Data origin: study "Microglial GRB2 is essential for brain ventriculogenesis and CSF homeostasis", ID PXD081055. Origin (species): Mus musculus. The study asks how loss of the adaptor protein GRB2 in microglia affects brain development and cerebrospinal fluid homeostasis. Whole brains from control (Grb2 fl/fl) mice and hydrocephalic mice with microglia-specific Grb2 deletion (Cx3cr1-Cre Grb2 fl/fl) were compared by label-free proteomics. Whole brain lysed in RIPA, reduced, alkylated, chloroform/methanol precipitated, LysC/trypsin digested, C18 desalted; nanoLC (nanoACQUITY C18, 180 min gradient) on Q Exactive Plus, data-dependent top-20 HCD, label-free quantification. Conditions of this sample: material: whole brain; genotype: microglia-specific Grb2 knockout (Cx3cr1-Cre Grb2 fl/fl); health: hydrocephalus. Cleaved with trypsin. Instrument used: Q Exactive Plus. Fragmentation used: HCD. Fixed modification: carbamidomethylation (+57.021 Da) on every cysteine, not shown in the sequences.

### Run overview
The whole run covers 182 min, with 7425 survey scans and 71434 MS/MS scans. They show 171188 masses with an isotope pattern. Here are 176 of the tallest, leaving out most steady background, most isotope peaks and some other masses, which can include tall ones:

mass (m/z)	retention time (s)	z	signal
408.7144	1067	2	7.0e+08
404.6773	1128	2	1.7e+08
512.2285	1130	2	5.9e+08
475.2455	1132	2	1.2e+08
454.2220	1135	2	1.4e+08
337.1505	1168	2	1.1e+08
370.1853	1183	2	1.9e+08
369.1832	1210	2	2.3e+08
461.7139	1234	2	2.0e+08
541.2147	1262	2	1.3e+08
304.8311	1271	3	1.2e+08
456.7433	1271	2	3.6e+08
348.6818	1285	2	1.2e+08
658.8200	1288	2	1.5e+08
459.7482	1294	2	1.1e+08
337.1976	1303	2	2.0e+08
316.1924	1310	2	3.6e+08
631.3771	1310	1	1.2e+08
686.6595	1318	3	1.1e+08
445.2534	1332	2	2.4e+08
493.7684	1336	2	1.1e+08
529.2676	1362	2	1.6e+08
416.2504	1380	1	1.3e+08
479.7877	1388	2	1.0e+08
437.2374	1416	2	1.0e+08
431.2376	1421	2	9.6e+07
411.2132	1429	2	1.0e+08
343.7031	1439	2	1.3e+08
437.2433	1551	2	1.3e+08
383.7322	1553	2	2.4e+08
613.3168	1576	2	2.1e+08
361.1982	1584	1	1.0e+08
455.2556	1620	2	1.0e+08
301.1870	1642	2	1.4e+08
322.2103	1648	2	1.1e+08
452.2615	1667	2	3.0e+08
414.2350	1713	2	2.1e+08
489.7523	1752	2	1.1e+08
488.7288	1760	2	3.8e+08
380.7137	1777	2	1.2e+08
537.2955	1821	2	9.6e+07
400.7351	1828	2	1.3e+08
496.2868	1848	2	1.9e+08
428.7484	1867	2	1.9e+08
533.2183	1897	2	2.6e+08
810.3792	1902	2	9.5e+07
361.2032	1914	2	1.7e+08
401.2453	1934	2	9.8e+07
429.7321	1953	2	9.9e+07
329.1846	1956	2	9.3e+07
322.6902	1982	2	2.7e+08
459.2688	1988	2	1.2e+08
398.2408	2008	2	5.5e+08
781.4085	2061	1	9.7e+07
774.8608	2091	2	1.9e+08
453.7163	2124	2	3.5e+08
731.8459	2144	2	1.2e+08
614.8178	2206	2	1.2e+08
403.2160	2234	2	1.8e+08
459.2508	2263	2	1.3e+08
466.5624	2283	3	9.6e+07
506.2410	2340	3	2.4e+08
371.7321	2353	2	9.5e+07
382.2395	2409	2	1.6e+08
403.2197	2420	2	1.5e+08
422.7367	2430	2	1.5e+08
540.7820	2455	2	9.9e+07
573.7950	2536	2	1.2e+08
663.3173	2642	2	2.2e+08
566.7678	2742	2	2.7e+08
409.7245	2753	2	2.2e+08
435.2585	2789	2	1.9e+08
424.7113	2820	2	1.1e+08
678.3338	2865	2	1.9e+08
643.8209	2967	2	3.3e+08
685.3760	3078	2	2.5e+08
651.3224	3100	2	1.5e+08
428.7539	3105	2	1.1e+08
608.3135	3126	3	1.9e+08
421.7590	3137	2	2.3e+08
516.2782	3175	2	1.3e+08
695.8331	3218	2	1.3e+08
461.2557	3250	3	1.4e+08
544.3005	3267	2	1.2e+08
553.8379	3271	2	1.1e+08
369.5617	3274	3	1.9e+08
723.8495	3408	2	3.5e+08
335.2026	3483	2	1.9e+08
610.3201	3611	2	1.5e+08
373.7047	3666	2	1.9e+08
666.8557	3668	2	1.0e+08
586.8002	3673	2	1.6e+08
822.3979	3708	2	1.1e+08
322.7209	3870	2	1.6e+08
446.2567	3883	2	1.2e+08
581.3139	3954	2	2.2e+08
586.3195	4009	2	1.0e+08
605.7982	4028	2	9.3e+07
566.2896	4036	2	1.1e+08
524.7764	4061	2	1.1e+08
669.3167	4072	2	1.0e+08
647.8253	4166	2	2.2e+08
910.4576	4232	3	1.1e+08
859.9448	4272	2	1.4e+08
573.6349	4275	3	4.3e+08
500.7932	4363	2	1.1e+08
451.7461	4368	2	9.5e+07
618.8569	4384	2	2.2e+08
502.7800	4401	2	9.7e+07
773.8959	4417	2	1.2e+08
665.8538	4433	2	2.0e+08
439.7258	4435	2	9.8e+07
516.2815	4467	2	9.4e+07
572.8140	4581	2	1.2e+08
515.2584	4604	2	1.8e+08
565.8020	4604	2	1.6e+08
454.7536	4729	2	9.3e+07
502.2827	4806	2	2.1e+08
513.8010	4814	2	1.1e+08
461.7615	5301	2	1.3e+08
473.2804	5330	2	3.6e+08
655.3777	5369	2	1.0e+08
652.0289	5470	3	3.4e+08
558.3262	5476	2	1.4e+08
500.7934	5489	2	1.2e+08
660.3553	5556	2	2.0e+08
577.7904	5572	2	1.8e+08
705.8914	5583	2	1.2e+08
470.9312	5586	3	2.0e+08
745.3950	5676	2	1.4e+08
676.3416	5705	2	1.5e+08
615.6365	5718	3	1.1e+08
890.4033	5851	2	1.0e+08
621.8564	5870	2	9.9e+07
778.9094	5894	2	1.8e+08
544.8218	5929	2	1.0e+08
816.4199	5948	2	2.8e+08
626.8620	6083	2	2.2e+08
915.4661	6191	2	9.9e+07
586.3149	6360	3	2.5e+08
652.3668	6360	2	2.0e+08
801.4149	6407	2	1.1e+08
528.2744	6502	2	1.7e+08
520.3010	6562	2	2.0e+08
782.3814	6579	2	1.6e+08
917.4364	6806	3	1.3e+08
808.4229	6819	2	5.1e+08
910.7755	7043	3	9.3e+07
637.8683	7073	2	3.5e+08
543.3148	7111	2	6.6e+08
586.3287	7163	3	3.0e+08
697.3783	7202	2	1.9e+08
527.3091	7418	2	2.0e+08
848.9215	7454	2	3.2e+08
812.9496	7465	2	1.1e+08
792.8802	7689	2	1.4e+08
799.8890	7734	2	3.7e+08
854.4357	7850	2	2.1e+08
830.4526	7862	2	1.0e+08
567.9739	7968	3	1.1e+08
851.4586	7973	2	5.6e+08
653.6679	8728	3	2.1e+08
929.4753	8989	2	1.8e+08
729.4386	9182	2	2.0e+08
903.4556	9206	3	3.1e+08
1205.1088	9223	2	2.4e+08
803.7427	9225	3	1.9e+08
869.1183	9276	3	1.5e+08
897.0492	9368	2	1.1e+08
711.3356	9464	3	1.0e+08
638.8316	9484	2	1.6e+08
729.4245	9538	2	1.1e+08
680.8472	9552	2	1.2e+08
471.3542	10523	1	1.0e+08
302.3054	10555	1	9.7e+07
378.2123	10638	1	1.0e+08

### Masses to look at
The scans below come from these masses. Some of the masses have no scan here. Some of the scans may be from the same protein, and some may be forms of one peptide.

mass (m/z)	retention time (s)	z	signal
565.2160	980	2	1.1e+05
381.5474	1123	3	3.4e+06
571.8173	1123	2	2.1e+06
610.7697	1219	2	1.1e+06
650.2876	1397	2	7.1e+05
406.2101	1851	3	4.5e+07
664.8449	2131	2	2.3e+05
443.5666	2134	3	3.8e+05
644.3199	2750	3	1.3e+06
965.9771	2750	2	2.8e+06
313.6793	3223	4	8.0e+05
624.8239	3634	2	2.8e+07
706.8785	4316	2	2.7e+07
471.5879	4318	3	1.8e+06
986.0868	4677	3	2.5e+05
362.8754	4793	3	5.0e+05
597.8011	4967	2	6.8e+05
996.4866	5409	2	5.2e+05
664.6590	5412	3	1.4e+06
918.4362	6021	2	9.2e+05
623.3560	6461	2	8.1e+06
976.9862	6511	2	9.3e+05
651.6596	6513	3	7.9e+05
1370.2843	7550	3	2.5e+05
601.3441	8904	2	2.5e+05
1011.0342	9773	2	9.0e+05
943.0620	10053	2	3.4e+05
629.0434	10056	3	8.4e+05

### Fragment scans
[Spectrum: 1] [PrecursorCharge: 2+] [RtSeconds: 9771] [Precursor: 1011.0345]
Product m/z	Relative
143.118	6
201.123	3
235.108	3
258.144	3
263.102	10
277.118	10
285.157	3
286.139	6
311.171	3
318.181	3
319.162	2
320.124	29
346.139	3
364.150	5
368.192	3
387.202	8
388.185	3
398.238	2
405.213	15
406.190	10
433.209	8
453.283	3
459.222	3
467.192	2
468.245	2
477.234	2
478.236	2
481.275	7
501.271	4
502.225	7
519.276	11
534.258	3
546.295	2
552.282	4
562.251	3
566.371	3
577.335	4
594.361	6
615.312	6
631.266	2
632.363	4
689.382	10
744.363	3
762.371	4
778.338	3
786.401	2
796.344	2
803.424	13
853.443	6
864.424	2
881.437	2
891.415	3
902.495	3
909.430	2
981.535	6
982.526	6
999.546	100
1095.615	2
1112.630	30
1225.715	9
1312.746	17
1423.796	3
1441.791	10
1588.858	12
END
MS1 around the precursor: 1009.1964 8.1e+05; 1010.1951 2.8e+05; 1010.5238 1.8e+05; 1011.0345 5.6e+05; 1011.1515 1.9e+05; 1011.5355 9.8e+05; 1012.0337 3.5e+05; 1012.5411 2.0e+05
What each peak is:
y(3) +GDK: 319.162
y(4) +S: 406.190
y(5) +L: 519.276
y(6) +L: 632.363
y(7) +G: 689.382
y(8) +N: 803.424
y(9) +V: 902.495
y(10) +P: 999.546
y(11) +L: 1112.630
y(12) +L: 1225.715
y(13) +S: 1312.746
y(14) +E: 1441.791
y(15) +F: 1588.858
b(2) +FD: 263.102
b(3) +G: 320.124
b(4) +I: 433.209
b(7) +FES: 796.344
b(8) +L: 909.430
y(4)-H2O: 388.185
y(5)-H2O: 501.271
y(8)-NH3: 786.401
y(10)-H2O: 981.535
y(10)-NH3: 982.526
b(7)-H2O: 778.338
b(8)-H2O: 891.415
a(2): 235.108
a(4): 405.213
a(8): 881.437
internal SL: 201.123
internal LSG: 258.144
internal FE: 277.118
internal NGL: 285.157
internal DGI: 286.139
internal PVN: 311.171
internal GIF: 318.181
internal FES-H2O: 346.139
internal FES: 364.150
internal PVNG: 368.192
internal NGLL: 398.238
internal IFES: 477.234
internal PVNGL: 481.275
internal PVNGLL: 594.361
Ranking:
#1 FDGIFESLLPVNGLLSGDK (secure, 99%)

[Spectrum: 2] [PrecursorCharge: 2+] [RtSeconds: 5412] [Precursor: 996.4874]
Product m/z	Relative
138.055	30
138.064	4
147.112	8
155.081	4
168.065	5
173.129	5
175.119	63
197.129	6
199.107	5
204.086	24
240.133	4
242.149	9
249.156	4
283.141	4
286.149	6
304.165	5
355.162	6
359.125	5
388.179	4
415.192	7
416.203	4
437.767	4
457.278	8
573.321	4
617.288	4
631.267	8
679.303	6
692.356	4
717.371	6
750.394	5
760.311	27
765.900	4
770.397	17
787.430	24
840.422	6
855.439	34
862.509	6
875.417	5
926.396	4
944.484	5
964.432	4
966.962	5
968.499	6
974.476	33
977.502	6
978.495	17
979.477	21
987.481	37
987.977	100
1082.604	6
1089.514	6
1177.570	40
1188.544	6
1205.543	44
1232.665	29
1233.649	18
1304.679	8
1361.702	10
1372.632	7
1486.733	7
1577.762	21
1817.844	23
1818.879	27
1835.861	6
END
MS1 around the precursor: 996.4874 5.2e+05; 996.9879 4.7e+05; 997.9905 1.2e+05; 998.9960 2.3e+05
What each peak is:
y(1) +R: 175.119
y(2) +E: 304.165
y(7): 787.430
y(11): 1232.665
y(12) +E: 1361.702
y(14) +SE: 1577.762
y(16) +EE: 1835.861
b(2) +RE: 286.149
b(3) +E: 415.192
b(5) +SE: 631.267
b(6) +E: 760.311
b(10): 1205.543
b(16): 1817.844
y(3)-NH3: 388.179
y(7)-NH3: 770.397
parent-H2O++: 987.481
parent-NH3++: 987.977
internal QI: 242.149
Ranking:
#1 REESEEGFQIPATITER (secure, 99%)

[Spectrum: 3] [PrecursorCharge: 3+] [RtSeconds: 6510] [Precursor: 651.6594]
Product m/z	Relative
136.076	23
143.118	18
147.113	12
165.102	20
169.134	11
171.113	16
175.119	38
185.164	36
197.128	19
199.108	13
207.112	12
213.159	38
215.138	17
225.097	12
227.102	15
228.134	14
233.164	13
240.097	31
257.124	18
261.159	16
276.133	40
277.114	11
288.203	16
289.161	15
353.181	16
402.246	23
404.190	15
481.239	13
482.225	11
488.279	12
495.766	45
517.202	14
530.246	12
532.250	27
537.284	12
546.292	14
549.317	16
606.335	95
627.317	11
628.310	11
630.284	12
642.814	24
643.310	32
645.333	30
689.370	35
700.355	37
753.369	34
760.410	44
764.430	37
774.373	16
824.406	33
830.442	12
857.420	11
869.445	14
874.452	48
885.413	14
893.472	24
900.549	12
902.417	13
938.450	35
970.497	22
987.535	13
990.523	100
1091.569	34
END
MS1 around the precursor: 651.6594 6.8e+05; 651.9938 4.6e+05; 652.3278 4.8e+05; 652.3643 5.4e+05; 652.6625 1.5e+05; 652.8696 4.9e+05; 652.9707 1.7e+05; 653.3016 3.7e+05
What each peak is:
y(1) +R: 175.119
y(2) +N: 289.161
y(3) +L: 402.246
y(4) +F: 549.317
y(5) +G: 606.335
y(6) +M[Oxidation]: 753.369
y(7) +A: 824.406
y(8) +N: 938.450
b(2) +FQ: 276.133
b(3) +Q: 404.190
b(4) +Q: 532.250
b(5) +L: 645.333
b(6) +E: 774.373
y(6)-CH4SO: 689.370
y(7)-CH4SO: 760.410
y(8)-CH4SO: 874.452
y(9)-CH4SO: 987.535
b(5)-NH3: 628.310
b(7)-NH3: 885.413
Ranking:
#1 FQQQLEQLNAM[Oxidation]GFLNR (secure, 99%)

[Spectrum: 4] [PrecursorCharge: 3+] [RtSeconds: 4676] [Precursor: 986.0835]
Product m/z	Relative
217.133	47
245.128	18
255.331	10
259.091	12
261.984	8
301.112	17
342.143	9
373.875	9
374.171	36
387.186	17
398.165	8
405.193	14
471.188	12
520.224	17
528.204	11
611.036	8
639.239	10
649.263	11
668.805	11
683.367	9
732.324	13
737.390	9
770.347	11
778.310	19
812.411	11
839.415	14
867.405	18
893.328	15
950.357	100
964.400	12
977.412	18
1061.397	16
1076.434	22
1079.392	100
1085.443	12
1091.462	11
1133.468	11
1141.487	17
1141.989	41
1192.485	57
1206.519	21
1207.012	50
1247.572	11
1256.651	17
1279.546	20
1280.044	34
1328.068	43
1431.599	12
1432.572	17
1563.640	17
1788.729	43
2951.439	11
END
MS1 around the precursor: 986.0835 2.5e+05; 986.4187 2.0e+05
What each peak is:
y(3) +EEK: 405.193
y(4) +D: 520.224
y(5) +E: 649.263
y(6) +E: 778.310
y(7) +D: 893.328
y(8) +G: 950.357
y(9) +E: 1079.392
y(10) +I: 1192.485
y(13) +DQQ: 1563.640
y(15) +PQ: 1788.729
y(19)++: 1141.487
y(21)++ +FE: 1279.546
y(22)++ +P: 1328.068
b(3) +GEN: 301.112
b(4) +P: 398.165
y(3)-H2O: 387.186
y(9)-H2O: 1061.397
y(12)-NH3: 1431.599
y(18)-NH3++: 1076.434
b(5)-NH3: 528.204
b(7)-NH3: 770.347
internal PF-CO: 217.133
internal PF: 245.128
internal EE: 259.091
internal PFE: 374.171
y(19)++ isotope: 1141.989
y(21)++ isotope: 1280.044
Ranking:
#1 GENPFEIQDHPQDQQIEGDEEDEEK isolated at M+1 (probable, 85%)
#2 anything else (outside chance, 15%)

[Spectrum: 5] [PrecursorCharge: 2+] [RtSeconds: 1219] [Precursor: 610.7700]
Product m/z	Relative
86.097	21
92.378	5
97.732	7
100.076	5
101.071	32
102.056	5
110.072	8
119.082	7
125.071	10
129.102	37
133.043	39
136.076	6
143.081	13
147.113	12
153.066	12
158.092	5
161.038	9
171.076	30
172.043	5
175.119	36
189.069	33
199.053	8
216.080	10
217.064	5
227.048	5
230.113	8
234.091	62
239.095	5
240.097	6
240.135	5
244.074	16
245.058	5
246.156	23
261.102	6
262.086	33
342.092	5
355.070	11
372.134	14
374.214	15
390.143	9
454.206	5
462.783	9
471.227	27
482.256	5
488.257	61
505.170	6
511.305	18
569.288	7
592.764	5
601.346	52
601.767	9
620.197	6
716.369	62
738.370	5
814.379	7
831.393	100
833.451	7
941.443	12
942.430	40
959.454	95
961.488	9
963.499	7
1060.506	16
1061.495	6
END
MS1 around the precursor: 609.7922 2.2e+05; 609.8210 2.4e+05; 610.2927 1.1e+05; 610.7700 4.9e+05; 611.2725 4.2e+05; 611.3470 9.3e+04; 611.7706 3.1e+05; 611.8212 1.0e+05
What each peak is:
y(1) +R: 175.119
y(2) +A: 246.156
y(3) +Q: 374.214
y(4) +N: 488.257
y(5) +I: 601.346
y(6) +D: 716.369
y(7) +D: 831.393
y(8) +Q: 959.454
y(9) +T: 1060.506
b(2) +CT: 262.086
b(3) +Q: 390.143
b(4) +D: 505.170
b(5) +D: 620.197
y(1)-NH3: 158.092
y(4)-NH3: 471.227
y(8)-H2O: 941.443
y(8)-NH3: 942.430
b(2)-H2O: 244.074
b(3)-H2O: 372.134
a(1): 133.043
a(2): 234.091
parent-H2O++: 601.767
internal TQ: 230.113
L/I immonium: 86.097
Q immonium: 101.071
Ranking:
#1 CTQDDINQAR (secure, 99%)

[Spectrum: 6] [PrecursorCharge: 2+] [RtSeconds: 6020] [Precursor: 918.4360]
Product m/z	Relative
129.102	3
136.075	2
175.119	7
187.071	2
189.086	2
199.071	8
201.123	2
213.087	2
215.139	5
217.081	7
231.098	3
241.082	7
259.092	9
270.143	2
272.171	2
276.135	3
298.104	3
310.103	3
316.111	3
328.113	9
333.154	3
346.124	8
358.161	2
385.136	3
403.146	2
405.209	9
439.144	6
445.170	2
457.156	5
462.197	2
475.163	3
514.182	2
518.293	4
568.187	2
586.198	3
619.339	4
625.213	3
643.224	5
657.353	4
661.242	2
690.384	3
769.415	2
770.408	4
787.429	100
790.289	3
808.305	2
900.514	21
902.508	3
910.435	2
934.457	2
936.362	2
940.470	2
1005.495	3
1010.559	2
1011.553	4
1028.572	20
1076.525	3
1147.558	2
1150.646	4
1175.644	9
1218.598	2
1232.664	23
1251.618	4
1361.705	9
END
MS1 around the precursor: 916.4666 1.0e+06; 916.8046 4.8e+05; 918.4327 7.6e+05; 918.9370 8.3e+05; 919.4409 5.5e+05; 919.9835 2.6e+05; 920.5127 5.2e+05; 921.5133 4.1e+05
Relative to scan 2, the neutral mass is about 156.10 Da lighter. Recurring here: scan 2's y(1), y(7), y(11) and y(12). Moved by the same mass: that scan's b(3) to 259.092 (b(2) here), b(5) to 475.163 (b(4) here).
What each peak is:
y(1) +R: 175.119
y(3) +TE: 405.209
y(4) +I: 518.293
y(5) +T: 619.339
y(6) +A: 690.384
y(7) +P: 787.429
y(8) +I: 900.514
y(9) +Q: 1028.572
y(10) +F: 1175.644
y(11) +G: 1232.664
y(12) +E: 1361.705
b(2) +EE: 259.092
b(3) +S: 346.124
b(4) +E: 475.163
b(7) +EGF: 808.305
b(8) +Q: 936.362
y(7)-H2O: 769.415
y(7)-NH3: 770.408
y(9)-H2O: 1010.559
y(9)-NH3: 1011.553
b(2)-H2O: 241.082
b(3)-H2O: 328.113
b(4)-H2O: 457.156
b(5)-H2O: 586.198
b(6)-H2O: 643.224
b(7)-H2O: 790.289
a(2): 231.098
internal EG: 187.071
internal ES-CO: 189.086
internal ES-H2O: 199.071
internal TI: 215.139
internal ES: 217.081
internal PAT: 270.143
internal FQ: 276.135
internal EEG-H2O: 298.104
internal EEG: 316.111
internal GFQ: 333.154
internal SEEG: 403.146
internal EGFQ: 462.197
Ranking:
#1 EESEEGFQIPATITER (secure, 99%)

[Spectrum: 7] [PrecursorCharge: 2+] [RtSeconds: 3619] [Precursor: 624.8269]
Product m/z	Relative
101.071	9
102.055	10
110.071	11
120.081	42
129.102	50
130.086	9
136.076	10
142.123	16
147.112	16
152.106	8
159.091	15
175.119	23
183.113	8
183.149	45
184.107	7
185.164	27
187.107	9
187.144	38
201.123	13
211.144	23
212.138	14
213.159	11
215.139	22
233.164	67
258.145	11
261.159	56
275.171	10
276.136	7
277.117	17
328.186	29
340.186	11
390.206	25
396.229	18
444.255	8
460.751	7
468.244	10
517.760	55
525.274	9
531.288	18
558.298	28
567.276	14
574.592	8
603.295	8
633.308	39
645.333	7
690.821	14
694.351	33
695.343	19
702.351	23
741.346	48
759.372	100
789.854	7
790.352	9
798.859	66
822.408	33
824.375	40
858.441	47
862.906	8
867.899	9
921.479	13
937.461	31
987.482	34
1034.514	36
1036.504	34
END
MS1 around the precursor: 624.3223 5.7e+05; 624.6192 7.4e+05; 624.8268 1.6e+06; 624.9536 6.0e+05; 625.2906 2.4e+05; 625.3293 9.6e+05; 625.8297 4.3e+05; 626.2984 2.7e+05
What each peak is:
y(1) +K: 147.112
y(2) +Q: 275.171
y(4) +YE: 567.276
y(6) +EQ: 824.375
y(7) +L: 937.461
y(8) +P: 1034.514
y(8)++: 517.760
b(2) +LT: 215.139
y(1)-H2O: 129.102
y(1)-NH3: 130.086
y(2)-NH3: 258.145
a(2): 187.144
internal PLE: 340.186
internal PLEQ: 468.244
Q immonium: 101.071
E immonium: 102.055
Y immonium: 136.076
Ranking:
#1 LTPLEQYEQK (secure, 99%)

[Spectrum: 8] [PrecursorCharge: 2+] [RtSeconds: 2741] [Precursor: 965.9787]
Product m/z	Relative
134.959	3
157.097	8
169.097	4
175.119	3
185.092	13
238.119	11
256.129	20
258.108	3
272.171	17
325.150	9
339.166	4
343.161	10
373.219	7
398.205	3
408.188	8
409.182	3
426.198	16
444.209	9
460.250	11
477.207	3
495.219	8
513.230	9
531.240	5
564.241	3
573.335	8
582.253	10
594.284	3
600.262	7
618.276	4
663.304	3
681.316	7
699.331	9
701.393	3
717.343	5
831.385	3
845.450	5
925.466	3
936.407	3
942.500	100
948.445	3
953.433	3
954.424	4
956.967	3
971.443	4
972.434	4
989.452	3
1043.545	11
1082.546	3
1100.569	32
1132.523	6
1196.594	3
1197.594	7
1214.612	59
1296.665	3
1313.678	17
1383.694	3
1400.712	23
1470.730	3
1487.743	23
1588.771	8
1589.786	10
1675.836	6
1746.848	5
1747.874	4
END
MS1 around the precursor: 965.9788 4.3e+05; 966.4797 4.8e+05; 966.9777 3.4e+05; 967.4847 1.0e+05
What each peak is:
y(1) +R: 175.119
y(2) +P: 272.171
y(3) +T: 373.219
y(4) +S: 460.250
y(5) +L: 573.335
y(6) +Q: 701.393
y(8) +GS: 845.450
y(9) +P: 942.500
y(10) +T: 1043.545
y(11) +G: 1100.569
y(12) +N: 1214.612
y(13) +V: 1313.678
y(14) +S: 1400.712
y(15) +S: 1487.743
y(17) +ST: 1675.836
y(18) +A: 1746.848
b(2) +SP: 185.092
b(3) +A: 256.129
b(4) +S: 343.161
b(5) +T: 444.209
b(6) +S: 531.240
b(7) +S: 618.276
b(8) +V: 717.343
b(9) +N: 831.385
b(11) +GT: 989.452
y(9)-NH3: 925.466
y(12)-H2O: 1196.594
y(12)-NH3: 1197.594
y(13)-NH3: 1296.665
y(14)-NH3: 1383.694
y(15)-NH3: 1470.730
b(3)-H2O: 238.119
b(4)-H2O: 325.150
b(5)-H2O: 426.198
b(6)-H2O: 513.230
b(7)-H2O: 600.262
b(8)-H2O: 699.331
b(11)-H2O: 971.443
b(11)-NH3: 972.434
a(2): 157.097
parent-H2O++: 956.967
internal PA: 169.097
Ranking:
#1 SPASTSSVNGTPGSQLSTPR (secure, 99%)

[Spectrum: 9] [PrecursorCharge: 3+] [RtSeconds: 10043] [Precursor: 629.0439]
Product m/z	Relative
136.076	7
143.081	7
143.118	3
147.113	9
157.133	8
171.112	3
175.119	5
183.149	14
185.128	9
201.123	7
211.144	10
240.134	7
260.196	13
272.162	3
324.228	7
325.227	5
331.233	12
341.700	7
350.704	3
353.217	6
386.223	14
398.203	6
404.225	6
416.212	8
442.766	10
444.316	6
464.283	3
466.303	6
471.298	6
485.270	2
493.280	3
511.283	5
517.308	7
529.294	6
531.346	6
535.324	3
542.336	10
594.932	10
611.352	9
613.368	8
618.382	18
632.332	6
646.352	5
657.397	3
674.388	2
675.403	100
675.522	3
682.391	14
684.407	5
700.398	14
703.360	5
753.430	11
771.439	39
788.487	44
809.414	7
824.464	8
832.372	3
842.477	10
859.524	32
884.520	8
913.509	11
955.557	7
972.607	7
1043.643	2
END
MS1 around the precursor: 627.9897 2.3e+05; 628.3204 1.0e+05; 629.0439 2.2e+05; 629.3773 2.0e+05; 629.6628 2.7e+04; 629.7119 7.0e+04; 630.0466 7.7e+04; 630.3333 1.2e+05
What each peak is:
y(1) +K: 147.113
y(2) +L: 260.196
y(3) +A: 331.233
y(4) +L: 444.316
y(5) +S: 531.346
y(6) +S: 618.382
y(7) +G: 675.403
y(8) +L: 788.487
y(9) +A: 859.524
y(10) +L: 972.607
y(11) +A: 1043.643
b(2) +AA: 143.081
b(3) +P: 240.134
b(4) +I: 353.217
b(5) +L: 466.303
b(6) +F: 613.368
b(7) +A: 684.407
b(8) +S: 771.439
b(9) +A: 842.477
b(10) +A: 913.509
y(7)-H2O: 657.397
b(8)-H2O: 753.430
b(9)-H2O: 824.464
internal LG-CO: 143.118
internal AL-CO: 157.133
internal LG: 171.112
internal PI-CO: 183.149
internal AL: 185.128
internal SL: 201.123
internal PI: 211.144
internal SLA: 272.162
internal PIL: 324.228
internal PILF: 471.298
internal PILFA: 542.336
Ranking:
#1 AAPILFASAALALGSSLALK (secure, 99%)

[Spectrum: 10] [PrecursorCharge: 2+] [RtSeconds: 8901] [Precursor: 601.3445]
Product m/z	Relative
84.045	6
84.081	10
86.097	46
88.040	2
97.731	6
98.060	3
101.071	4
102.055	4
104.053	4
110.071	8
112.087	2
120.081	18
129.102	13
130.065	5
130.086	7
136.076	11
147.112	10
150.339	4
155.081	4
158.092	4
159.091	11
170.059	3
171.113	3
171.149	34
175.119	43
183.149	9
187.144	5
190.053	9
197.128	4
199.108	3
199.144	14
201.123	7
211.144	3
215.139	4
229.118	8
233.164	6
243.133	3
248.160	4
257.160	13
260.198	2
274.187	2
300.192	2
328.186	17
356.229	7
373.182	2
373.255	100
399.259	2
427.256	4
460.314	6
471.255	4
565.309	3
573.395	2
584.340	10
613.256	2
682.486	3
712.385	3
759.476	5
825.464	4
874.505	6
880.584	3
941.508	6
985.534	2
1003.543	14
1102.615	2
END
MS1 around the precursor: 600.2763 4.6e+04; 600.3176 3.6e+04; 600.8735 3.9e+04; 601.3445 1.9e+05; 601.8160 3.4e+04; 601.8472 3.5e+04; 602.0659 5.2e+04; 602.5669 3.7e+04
What each peak is:
y(1) +K: 147.112
y(2) +L: 260.198
y(4) +SL: 460.314
y(5) +L: 573.395
y(6) +W: 759.476
y(7) +D: 874.505
y(8) +E: 1003.543
y(9) +V: 1102.615
b(2) +VV: 199.144
b(3) +E: 328.186
y(1)-H2O: 129.102
y(1)-NH3: 130.086
y(8)-H2O: 985.534
a(2): 171.149
a(3): 300.192
E-H2O immonium: 84.045
K-NH3 immonium: 84.081
L/I immonium: 86.097
D immonium: 88.040
E immonium: 102.055
W immonium: 159.091
Ranking:
#1 VVEDWLSLLK (secure, 99%)

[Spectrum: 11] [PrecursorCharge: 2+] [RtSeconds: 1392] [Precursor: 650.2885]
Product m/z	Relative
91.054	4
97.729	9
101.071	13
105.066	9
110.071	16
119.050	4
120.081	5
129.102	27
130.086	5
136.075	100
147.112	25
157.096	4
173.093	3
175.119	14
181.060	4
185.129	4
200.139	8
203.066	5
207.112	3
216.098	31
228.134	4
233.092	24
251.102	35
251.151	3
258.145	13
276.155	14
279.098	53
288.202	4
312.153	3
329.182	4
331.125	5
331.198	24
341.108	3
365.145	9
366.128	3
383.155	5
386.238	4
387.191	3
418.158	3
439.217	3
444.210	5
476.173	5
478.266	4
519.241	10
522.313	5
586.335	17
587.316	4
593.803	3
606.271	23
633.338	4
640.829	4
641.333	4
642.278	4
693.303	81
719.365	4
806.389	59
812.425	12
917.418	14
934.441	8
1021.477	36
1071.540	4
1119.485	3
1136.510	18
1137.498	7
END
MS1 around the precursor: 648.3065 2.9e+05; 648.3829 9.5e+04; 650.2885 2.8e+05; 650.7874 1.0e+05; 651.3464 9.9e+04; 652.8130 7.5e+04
What each peak is:
y(1) +K: 147.112
y(2) +E: 276.155
y(4) +NE: 519.241
y(5) +S: 606.271
y(6) +S: 693.303
y(7) +L: 806.389
y(8) +Q: 934.441
y(9) +S: 1021.477
y(10) +D: 1136.510
b(2) +YD: 279.098
b(3) +S: 366.128
y(1)-H2O: 129.102
y(1)-NH3: 130.086
y(2)-H2O: 258.145
y(8)-NH3: 917.418
y(10)-NH3: 1119.485
b(4)-H2O: 476.173
a(2): 251.102
internal DS: 203.066
internal SQ: 216.098
internal SQL: 329.182
internal DSQ: 331.125
internal SSNE: 418.158
internal DSQL: 444.210
Q immonium: 101.071
Y immonium: 136.075
Ranking:
#1 YDSQLSSNEEK (secure, 99%)

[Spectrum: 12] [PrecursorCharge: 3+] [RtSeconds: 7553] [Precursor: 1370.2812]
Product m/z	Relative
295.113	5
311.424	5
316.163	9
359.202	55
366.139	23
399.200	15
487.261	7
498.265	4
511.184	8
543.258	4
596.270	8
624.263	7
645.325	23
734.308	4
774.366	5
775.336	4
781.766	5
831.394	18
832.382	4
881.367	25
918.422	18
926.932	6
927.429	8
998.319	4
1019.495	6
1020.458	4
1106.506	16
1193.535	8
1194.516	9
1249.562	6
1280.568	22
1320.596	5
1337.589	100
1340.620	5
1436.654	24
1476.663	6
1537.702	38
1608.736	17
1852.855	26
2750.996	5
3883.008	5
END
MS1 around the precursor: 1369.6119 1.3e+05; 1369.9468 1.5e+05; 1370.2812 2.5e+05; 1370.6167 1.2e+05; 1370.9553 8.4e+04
What each peak is:
y(3) +PSR: 359.202
y(4) +Q: 487.261
y(6) +GT: 645.325
y(7) +E: 774.366
y(8) +G: 831.394
y(9) +S: 918.422
y(11) +ST: 1106.506
y(12) +S: 1193.535
y(13) +S: 1280.568
y(14) +G: 1337.589
y(15) +V: 1436.654
y(16) +T: 1537.702
y(17) +A: 1608.736
y(19) +PF: 1852.855
y(19)++: 926.932
b(2) +MY: 295.113
b(4) +TD: 511.184
b(5) +I: 624.263
b(7) +QE: 881.367
b(6)-H2O: 734.308
a(5): 596.270
internal PFA: 316.163
internal PM[Oxidation]LNA: 543.258
y(19)++ isotope: 927.429
Ranking:
#1 MYTDIQEPM[Oxidation]LNAAQEQFGGNPFATVGSSSTSGEGTQPSR isolated at M+2 (outside chance, 35%)
#2 MYTDIQEPM[Oxidation]LN[Deamidated]AAQEQFGGNPFATVGSSSTSGEGTQPSR isolated at M+1 (outside chance, 25%)
#3 MYTDIQEPM[Oxidation]LNAAQEQFGGN[Deamidated]PFATVGSSSTSGEGTQPSR isolated at M+1 (outside chance, 25%)
#4 MYTDIQEPM[Oxidation]LNAAQ[Deamidated]EQFGGNPFATVGSSSTSGEGTQPSR isolated at M+1 (outside chance, 10%)
Deamidation and a 13C precursor both add about 1 Da.

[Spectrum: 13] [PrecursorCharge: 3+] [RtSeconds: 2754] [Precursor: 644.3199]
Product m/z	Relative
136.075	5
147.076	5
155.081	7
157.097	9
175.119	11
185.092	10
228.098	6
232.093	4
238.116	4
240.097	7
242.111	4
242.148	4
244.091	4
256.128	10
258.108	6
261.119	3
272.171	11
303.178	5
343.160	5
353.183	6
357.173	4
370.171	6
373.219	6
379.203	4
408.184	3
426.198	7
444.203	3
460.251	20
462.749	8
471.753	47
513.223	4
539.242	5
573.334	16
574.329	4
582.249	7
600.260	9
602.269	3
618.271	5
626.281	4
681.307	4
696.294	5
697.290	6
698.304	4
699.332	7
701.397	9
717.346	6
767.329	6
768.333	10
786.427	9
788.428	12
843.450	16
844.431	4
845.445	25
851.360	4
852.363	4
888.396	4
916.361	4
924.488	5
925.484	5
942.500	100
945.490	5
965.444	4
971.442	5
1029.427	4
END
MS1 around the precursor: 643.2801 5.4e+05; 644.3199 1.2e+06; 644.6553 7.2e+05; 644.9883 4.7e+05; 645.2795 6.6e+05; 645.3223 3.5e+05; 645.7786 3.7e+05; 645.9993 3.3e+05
The same neutral mass as scan 8, at another charge and at about the same time. Recurring here: scan 8's y(1), y(2), y(3), y(4), y(5), y(6), y(8) and y(9).
What each peak is:
y(1) +R: 175.119
y(2) +P: 272.171
y(3) +T: 373.219
y(4) +S: 460.251
y(5) +L: 573.334
y(6) +Q: 701.397
y(7) +S: 788.428
y(8) +G: 845.445
y(9) +P: 942.500
y(9)++: 471.753
b(2) +SP: 185.092
b(3) +A: 256.128
b(4) +S: 343.160
b(5) +T: 444.203
b(7) +SS: 618.271
b(8) +V: 717.346
b(10) +NG: 888.396
y(9)-H2O: 924.488
y(9)-H2O++: 462.749
b(3)-H2O: 238.116
b(5)-H2O: 426.198
b(7)-H2O: 600.260
b(8)-H2O: 699.332
b(11)-H2O: 971.442
a(2): 157.097
internal PG: 155.081
internal PGS: 242.111
internal QL: 242.148
internal PAST: 357.173
internal NGTP: 370.171
y(9)-H2O isotope: 925.484
Ranking:
#1 SPASTSSVNGTPGSQLSTPR (secure, 99%)

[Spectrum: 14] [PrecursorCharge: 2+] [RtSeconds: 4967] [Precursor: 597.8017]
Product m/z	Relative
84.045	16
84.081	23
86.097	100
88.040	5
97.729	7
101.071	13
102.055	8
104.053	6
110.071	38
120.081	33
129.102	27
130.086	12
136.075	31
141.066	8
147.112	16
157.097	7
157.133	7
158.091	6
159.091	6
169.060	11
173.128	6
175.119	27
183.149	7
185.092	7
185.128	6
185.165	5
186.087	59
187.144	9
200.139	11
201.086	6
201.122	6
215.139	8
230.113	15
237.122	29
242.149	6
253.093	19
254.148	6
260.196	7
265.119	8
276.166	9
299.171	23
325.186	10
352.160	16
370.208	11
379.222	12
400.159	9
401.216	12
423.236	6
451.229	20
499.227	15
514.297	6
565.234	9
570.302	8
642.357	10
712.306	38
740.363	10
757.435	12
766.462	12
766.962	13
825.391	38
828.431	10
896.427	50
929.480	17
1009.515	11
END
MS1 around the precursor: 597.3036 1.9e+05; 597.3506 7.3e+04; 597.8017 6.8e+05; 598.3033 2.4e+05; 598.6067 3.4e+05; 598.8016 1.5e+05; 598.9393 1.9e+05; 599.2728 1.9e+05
What each peak is:
y(1) +R: 175.119
y(2) +T: 276.166
y(4) +CE: 565.234
y(5) +F: 712.306
y(6) +I: 825.391
y(7) +A: 896.427
y(8) +I: 1009.515
b(2) +AN: 186.087
b(3) +I: 299.171
b(4) +A: 370.208
b(2)-NH3: 169.060
a(2): 158.091
internal IA-CO: 157.133
internal IA: 185.128
E-H2O immonium: 84.045
L/I immonium: 86.097
E immonium: 102.055
F immonium: 120.081
Ranking:
#1 ANIAIFCETR (secure, 99%)

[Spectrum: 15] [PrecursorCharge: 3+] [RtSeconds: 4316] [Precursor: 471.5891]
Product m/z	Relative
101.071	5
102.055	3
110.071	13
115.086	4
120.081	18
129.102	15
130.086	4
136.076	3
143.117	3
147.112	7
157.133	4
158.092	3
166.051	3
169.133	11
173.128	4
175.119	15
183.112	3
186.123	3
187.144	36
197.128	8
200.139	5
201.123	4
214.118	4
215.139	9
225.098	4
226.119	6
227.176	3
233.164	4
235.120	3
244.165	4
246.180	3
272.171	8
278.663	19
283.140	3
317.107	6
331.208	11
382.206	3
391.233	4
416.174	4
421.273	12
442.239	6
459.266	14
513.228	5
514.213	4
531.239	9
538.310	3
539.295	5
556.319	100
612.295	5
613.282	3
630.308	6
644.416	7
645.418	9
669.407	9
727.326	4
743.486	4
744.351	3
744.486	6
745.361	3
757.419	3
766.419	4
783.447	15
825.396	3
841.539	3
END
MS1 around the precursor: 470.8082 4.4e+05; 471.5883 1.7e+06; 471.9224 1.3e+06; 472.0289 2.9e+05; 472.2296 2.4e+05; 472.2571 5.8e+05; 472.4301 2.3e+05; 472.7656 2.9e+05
What each peak is:
y(1) +R: 175.119
y(3) +GV: 331.208
y(4) +Q: 459.266
y(5) +P: 556.319
y(5)++: 278.663
y(6) +L: 669.407
y(7) +N: 783.447
b(2) +TL: 215.139
b(5) +SDN: 531.239
b(6) +V: 630.308
b(7) +N: 744.351
y(1)-NH3: 158.092
y(4)-NH3: 442.239
y(5)-NH3: 539.295
y(7)-NH3: 766.419
b(2)-H2O: 197.128
b(5)-H2O: 513.228
b(5)-NH3: 514.213
b(6)-H2O: 612.295
b(6)-NH3: 613.282
b(7)-NH3: 727.326
a(2): 187.144
internal LS-CO: 173.128
internal LS-H2O: 183.112
internal NV-CO: 186.123
internal LS: 201.123
internal NV: 214.118
internal PQ: 226.119
internal PQG: 283.140
internal SDN: 317.107
internal PQGV: 382.206
internal SDNV: 416.174
Q immonium: 101.071
Ranking:
#1 TLSDNVNLPQGVR (secure, 99%)

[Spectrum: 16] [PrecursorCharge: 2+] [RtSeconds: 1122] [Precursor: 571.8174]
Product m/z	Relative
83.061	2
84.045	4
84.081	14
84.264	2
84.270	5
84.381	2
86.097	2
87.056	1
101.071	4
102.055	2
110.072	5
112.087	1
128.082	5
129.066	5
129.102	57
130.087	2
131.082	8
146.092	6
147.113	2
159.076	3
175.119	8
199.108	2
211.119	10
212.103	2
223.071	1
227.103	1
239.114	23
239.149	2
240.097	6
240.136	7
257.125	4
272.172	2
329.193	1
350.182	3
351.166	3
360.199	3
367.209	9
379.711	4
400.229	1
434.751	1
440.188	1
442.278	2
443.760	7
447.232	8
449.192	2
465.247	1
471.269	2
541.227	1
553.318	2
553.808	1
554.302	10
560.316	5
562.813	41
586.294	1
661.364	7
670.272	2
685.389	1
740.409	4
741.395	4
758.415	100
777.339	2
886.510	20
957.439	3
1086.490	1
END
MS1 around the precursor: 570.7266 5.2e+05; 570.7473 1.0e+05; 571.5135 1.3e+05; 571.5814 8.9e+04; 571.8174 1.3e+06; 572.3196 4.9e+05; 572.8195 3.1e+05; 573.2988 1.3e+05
What each peak is:
y(1) +R: 175.119
y(3) +GQ: 360.199
y(4) +S: 447.232
y(5) +L: 560.316
y(6) +T: 661.364
y(7) +P: 758.415
y(7)++: 379.711
y(8) +K: 886.510
y(8)++: 443.760
b(2) +QQ: 257.125
y(7)-H2O: 740.409
y(7)-NH3: 741.395
y(8)-H2O++: 434.751
b(2)-H2O: 239.114
b(2)-NH3: 240.097
b(3)-H2O: 367.209
b(4)-NH3: 465.247
a(1): 101.071
parent-H2O++: 562.813
internal PT: 199.108
Q-NH3 immonium: 84.045
K-NH3 immonium: 84.081
L/I immonium: 86.097
R-NH3 immonium: 112.087
Ranking:
#1 QQKPTLSGQR (secure, 99%)

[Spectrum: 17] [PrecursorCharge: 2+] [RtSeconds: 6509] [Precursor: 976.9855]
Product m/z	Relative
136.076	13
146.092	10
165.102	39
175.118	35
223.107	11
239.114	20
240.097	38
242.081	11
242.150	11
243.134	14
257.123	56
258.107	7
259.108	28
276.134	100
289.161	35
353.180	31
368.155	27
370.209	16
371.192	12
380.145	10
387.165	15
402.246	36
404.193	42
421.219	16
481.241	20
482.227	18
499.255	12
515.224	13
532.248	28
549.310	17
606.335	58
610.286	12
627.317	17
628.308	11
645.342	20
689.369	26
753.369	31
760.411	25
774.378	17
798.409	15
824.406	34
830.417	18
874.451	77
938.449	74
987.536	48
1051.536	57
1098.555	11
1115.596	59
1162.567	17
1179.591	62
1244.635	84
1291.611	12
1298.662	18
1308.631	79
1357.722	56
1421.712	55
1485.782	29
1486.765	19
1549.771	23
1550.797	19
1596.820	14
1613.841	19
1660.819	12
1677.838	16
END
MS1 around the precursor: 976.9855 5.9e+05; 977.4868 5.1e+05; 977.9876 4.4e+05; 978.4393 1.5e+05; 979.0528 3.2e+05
Same neutral mass as scan 3, at another charge and at about the same time. Recurring here: scan 3's y(1), y(2), y(3), y(4), y(5), y(6), y(7) and y(8).
What each peak is:
y(1) +R: 175.118
y(2) +N: 289.161
y(3) +L: 402.246
y(4) +F: 549.310
y(5) +G: 606.335
y(6) +M[Oxidation]: 753.369
y(7) +A: 824.406
y(8) +N: 938.449
y(9) +L: 1051.536
y(10) +Q: 1179.591
y(11) +E: 1308.631
y(12) +L: 1421.712
y(13) +Q: 1549.771
y(14) +Q: 1677.838
b(2) +FQ: 276.134
b(3) +Q: 404.193
b(4) +Q: 532.248
b(5) +L: 645.342
b(6) +E: 774.378
y(6)-CH4SO: 689.369
y(7)-CH4SO: 760.411
y(8)-CH4SO: 874.451
y(9)-CH4SO: 987.536
y(10)-CH4SO: 1115.596
y(10)-NH3: 1162.567
y(11)-CH4SO: 1244.635
y(11)-NH3: 1291.611
y(12)-CH4SO: 1357.722
y(13)-CH4SO: 1485.782
y(14)-CH4SO: 1613.841
y(14)-NH3: 1660.819
y(14)-H2O++: 830.417
b(2)-NH3: 259.108
b(3)-NH3: 387.165
b(4)-NH3: 515.224
b(5)-H2O: 627.317
b(5)-NH3: 628.308
internal EQ-H2O: 240.097
internal QL: 242.150
internal LE: 243.134
internal QQ: 257.123
internal EQ: 258.107
internal QLE-H2O: 353.180
internal QQL: 370.209
internal QLE: 371.192
Ranking:
#1 FQQQLEQLNAM[Oxidation]GFLNR (secure, 98%)

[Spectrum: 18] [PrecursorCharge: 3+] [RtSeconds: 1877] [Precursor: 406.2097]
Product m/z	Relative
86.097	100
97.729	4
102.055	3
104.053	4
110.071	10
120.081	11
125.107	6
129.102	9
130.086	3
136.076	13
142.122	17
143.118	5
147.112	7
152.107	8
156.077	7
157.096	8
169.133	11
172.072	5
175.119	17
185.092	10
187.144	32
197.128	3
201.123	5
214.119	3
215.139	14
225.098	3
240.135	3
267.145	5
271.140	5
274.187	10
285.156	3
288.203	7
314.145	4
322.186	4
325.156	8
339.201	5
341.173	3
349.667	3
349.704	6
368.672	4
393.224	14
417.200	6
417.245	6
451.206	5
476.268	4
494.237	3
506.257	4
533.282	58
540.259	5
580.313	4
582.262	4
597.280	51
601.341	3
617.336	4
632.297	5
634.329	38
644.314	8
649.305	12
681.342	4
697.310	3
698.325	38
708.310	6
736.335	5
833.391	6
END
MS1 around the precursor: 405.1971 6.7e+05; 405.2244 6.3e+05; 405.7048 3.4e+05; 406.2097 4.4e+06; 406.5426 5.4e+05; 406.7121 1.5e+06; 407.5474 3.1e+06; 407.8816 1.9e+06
What each peak is:
y(1) +H: 156.077
y(3) +SA: 314.145
y(4) +H: 451.206
y(6) +PT: 649.305
y(6)++: 325.156
y(7) +S: 736.335
y(7)++: 368.672
y(8) +P: 833.391
y(8)++: 417.200
b(2) +VN: 214.119
b(3) +G: 271.140
internal NGL: 285.156
internal PTHSA: 494.237
L/I immonium: 86.097
H immonium: 110.071
Ranking:
#1 VNGLPSPTHSAH (probable, 85%)
#2 anything else (outside chance, 15%)

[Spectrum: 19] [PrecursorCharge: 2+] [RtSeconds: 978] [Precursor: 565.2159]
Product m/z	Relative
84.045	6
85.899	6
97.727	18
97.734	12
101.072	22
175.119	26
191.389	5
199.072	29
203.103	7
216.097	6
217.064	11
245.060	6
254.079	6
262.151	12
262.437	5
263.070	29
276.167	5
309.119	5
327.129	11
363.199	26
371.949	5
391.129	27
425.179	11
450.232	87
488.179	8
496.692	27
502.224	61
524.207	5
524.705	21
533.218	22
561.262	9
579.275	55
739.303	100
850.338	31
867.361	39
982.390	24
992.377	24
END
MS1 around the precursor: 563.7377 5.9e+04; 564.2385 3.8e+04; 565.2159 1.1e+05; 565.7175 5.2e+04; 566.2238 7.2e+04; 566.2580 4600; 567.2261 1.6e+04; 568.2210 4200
What each peak is:
y(1) +R: 175.119
y(2) +T: 276.167
y(3) +S: 363.199
y(4) +S: 450.232
y(5) +E: 579.275
y(6) +C: 739.303
y(7) +Q: 867.361
y(8) +D: 982.390
b(2) +M[Oxidation]D: 263.070
b(3) +Q: 391.129
y(5)-H2O: 561.262
y(7)-NH3: 850.338
y(7)-H2O++: 425.179
b(2)-CH4SO: 199.072
b(2)-H2O: 245.060
b(3)-CH4SO: 327.129
parent-CH4SO++: 533.218
E-H2O immonium: 84.045
Q immonium: 101.072
Ranking:
#1 M[Oxidation]DQCESSTR (secure, 99%)

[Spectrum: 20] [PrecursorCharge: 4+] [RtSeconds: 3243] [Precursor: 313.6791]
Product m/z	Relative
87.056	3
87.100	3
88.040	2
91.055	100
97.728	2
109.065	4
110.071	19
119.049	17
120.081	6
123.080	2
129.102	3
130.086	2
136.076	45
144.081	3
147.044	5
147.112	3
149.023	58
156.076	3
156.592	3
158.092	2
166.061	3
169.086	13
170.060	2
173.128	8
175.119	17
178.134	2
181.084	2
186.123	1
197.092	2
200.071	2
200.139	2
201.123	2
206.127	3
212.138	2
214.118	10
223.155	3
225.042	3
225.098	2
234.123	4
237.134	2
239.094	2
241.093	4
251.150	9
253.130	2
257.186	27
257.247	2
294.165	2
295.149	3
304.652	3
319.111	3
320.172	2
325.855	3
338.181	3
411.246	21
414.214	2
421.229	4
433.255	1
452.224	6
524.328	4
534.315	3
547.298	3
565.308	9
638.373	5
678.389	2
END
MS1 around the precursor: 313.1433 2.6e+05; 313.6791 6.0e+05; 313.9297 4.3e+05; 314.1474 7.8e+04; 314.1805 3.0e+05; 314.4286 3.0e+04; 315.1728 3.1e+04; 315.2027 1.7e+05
What each peak is:
y(1) +R: 175.119
y(2)++ +H: 156.592
y(3) +V: 411.246
y(3)++: 206.127
y(4) +I: 524.328
y(5) +N: 638.373
y(8)+++ +HSL: 325.855
b(3) +YLH: 414.214
b(7)++: 421.229
y(1)-NH3: 158.092
y(2)-H2O: 294.165
y(2)-NH3: 295.149
internal LHS-H2O: 320.172
internal LHS: 338.181
internal HSLN: 452.224
N immonium: 87.056
H immonium: 110.071
Y immonium: 136.076
Ranking:
#1 YLHSLNIVHR (secure, 99%)

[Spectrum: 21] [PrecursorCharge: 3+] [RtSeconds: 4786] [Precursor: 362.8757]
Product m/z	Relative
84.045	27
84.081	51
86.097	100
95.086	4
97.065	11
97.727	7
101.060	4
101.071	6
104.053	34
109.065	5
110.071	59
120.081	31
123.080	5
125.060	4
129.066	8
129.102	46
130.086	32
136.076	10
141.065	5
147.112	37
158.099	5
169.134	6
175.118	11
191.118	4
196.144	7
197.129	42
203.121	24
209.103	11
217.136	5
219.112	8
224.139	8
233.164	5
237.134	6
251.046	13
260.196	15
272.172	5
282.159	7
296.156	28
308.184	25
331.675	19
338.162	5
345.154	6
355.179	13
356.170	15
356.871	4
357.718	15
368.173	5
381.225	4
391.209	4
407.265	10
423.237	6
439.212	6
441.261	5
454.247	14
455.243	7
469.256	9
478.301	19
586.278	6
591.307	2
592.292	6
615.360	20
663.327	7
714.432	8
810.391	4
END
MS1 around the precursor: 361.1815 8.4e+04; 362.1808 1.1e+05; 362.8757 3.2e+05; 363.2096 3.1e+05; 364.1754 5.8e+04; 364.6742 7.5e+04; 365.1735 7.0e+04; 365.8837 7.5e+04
What each peak is:
y(1) +K: 147.112
y(2) +I: 260.196
y(3) +F: 407.265
y(4) +A: 478.301
y(5) +H: 615.360
y(5)++: 308.184
y(6) +V: 714.432
y(6)++: 357.718
y(7)++ +M: 423.237
y(1)-H2O: 129.102
y(1)-NH3: 130.086
b(2)-H2O: 224.139
b(3)-H2O: 355.179
b(4)-H2O: 454.247
b(5)-H2O: 591.307
b(5)-NH3: 592.292
b(5)-H2O++: 296.156
b(6)-NH3: 663.327
b(6)-H2O++: 331.675
b(7)-NH3: 810.391
a(1): 101.071
parent-H2O+++: 356.871
internal AF-CO: 191.118
internal HA: 209.103
internal AF: 219.112
internal VH: 237.134
internal HAF: 356.170
internal MVH: 368.173
internal MVHA: 439.212
internal HAFI: 469.256
Q-NH3 immonium: 84.045
K-NH3 immonium: 84.081
L/I immonium: 86.097
M immonium: 104.053
H immonium: 110.071
F immonium: 120.081
Ranking:
#1 QLMVHAFIK (secure, 99%)

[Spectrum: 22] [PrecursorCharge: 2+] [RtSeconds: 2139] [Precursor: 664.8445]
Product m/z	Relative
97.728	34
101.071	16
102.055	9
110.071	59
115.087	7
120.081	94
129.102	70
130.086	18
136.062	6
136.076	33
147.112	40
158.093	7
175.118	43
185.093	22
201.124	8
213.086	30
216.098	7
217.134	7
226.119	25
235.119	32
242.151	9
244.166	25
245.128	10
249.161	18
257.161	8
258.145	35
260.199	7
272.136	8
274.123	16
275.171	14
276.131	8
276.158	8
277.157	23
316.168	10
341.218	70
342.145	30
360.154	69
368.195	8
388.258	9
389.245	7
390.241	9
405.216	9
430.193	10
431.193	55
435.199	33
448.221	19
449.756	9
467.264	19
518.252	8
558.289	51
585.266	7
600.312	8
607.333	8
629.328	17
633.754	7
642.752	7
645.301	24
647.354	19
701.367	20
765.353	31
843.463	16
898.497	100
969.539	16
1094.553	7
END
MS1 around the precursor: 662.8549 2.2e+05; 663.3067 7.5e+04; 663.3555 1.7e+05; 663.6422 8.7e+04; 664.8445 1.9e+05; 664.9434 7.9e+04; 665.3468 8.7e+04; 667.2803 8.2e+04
What each peak is:
y(1) +K: 147.112
y(2) +P: 244.166
y(3) +P: 341.218
y(9): 898.497
y(9)++: 449.756
y(10) +A: 969.539
y(12)++ +PF: 607.333
b(2) +DP: 213.086
b(3) +F: 360.154
b(4) +A: 431.193
y(1)-H2O: 129.102
y(1)-NH3: 130.086
b(3)-H2O: 342.145
a(2): 185.093
internal PFA: 316.168
internal PSSSA: 430.193
internal PSSSAK: 558.289
F immonium: 120.081
Ranking:
#1 DPFAPSSSAKPPK (secure, 99%)

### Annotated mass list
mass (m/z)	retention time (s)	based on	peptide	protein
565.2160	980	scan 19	M[Oxidation]DQCESSTR	Aplp1
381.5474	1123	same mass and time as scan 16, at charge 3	QQKPTLSGQR	Bzw1
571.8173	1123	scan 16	QQKPTLSGQR	Bzw1
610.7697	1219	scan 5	CTQDDINQAR	Eps15l1
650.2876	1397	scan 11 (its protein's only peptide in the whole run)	YDSQLSSNEEK	Slc39a6 (rests on one peptide)
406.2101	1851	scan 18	VNGLPSPTHSAH	Dclk1
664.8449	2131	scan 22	DPFAPSSSAKPPK	Eps15l1
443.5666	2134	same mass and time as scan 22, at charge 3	DPFAPSSSAKPPK	Eps15l1
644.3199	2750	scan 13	SPASTSSVNGTPGSQLSTPR	Dclk1
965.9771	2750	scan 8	SPASTSSVNGTPGSQLSTPR	Dclk1
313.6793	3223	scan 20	YLHSLNIVHR	Dclk1
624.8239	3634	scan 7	LTPLEQYEQK	Aplp1
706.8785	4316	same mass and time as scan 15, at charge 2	TLSDNVNLPQGVR	Dclk1
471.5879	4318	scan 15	TLSDNVNLPQGVR	Dclk1
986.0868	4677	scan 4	GENPFEIQDHPQDQQIEGDEEDEEK isolated at M+1	Znf326
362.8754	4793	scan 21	QLMVHAFIK	Map2k1
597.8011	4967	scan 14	ANIAIFCETR	Acsl3
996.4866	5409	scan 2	REESEEGFQIPATITER	Dclk1
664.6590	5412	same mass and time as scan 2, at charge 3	REESEEGFQIPATITER	Dclk1
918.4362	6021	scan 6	EESEEGFQIPATITER	Dclk1
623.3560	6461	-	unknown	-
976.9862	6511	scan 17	FQQQLEQLNAM[Oxidation]GFLNR	Ubqln2
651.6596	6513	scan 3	FQQQLEQLNAM[Oxidation]GFLNR	Ubqln2
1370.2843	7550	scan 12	MYTDIQEPM[Oxidation]LNAAQEQFGGNPFATVGSSSTSGEGTQPSR isolated at M+2 (uncertain)	Ubqln2
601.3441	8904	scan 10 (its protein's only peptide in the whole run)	VVEDWLSLLK	Ptp4a3 (rests on one peptide)
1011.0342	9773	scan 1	FDGIFESLLPVNGLLSGDK	Eps15l1
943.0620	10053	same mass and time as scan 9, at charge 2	AAPILFASAALALGSSLALK	Sv2a
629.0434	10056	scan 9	AAPILFASAALALGSSLALK	Sv2a

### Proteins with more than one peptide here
- Scans 1, 5 and 22: 3 peptides of Epidermal growth factor receptor substrate 15-like 1 (Eps15l1, Q60902). These scans cover residues 131-149, 533-542 and 837-849 of its 907 residues.
- Scans 2, 6, 8, 13, 15, 18 and 20: 6 peptides of Serine/threonine-protein kinase DCLK1 (Dclk1, Q9JLM8). These scans cover residues 27-38, 94-106, 307-326, 389-405 and 517-526 of its 756 residues.
- Scans 3, 12 and 17: 2 peptides of Ubiquilin-2 (Ubqln2, Q9QZM0). These scans cover residues 282-320 and 596-611 of its 638 residues.
- Scans 7 and 19: 2 peptides of Amyloid beta precursor like protein 1 (Aplp1, Q03157). These scans cover residues 164-172 and 544-553 of its 654 residues.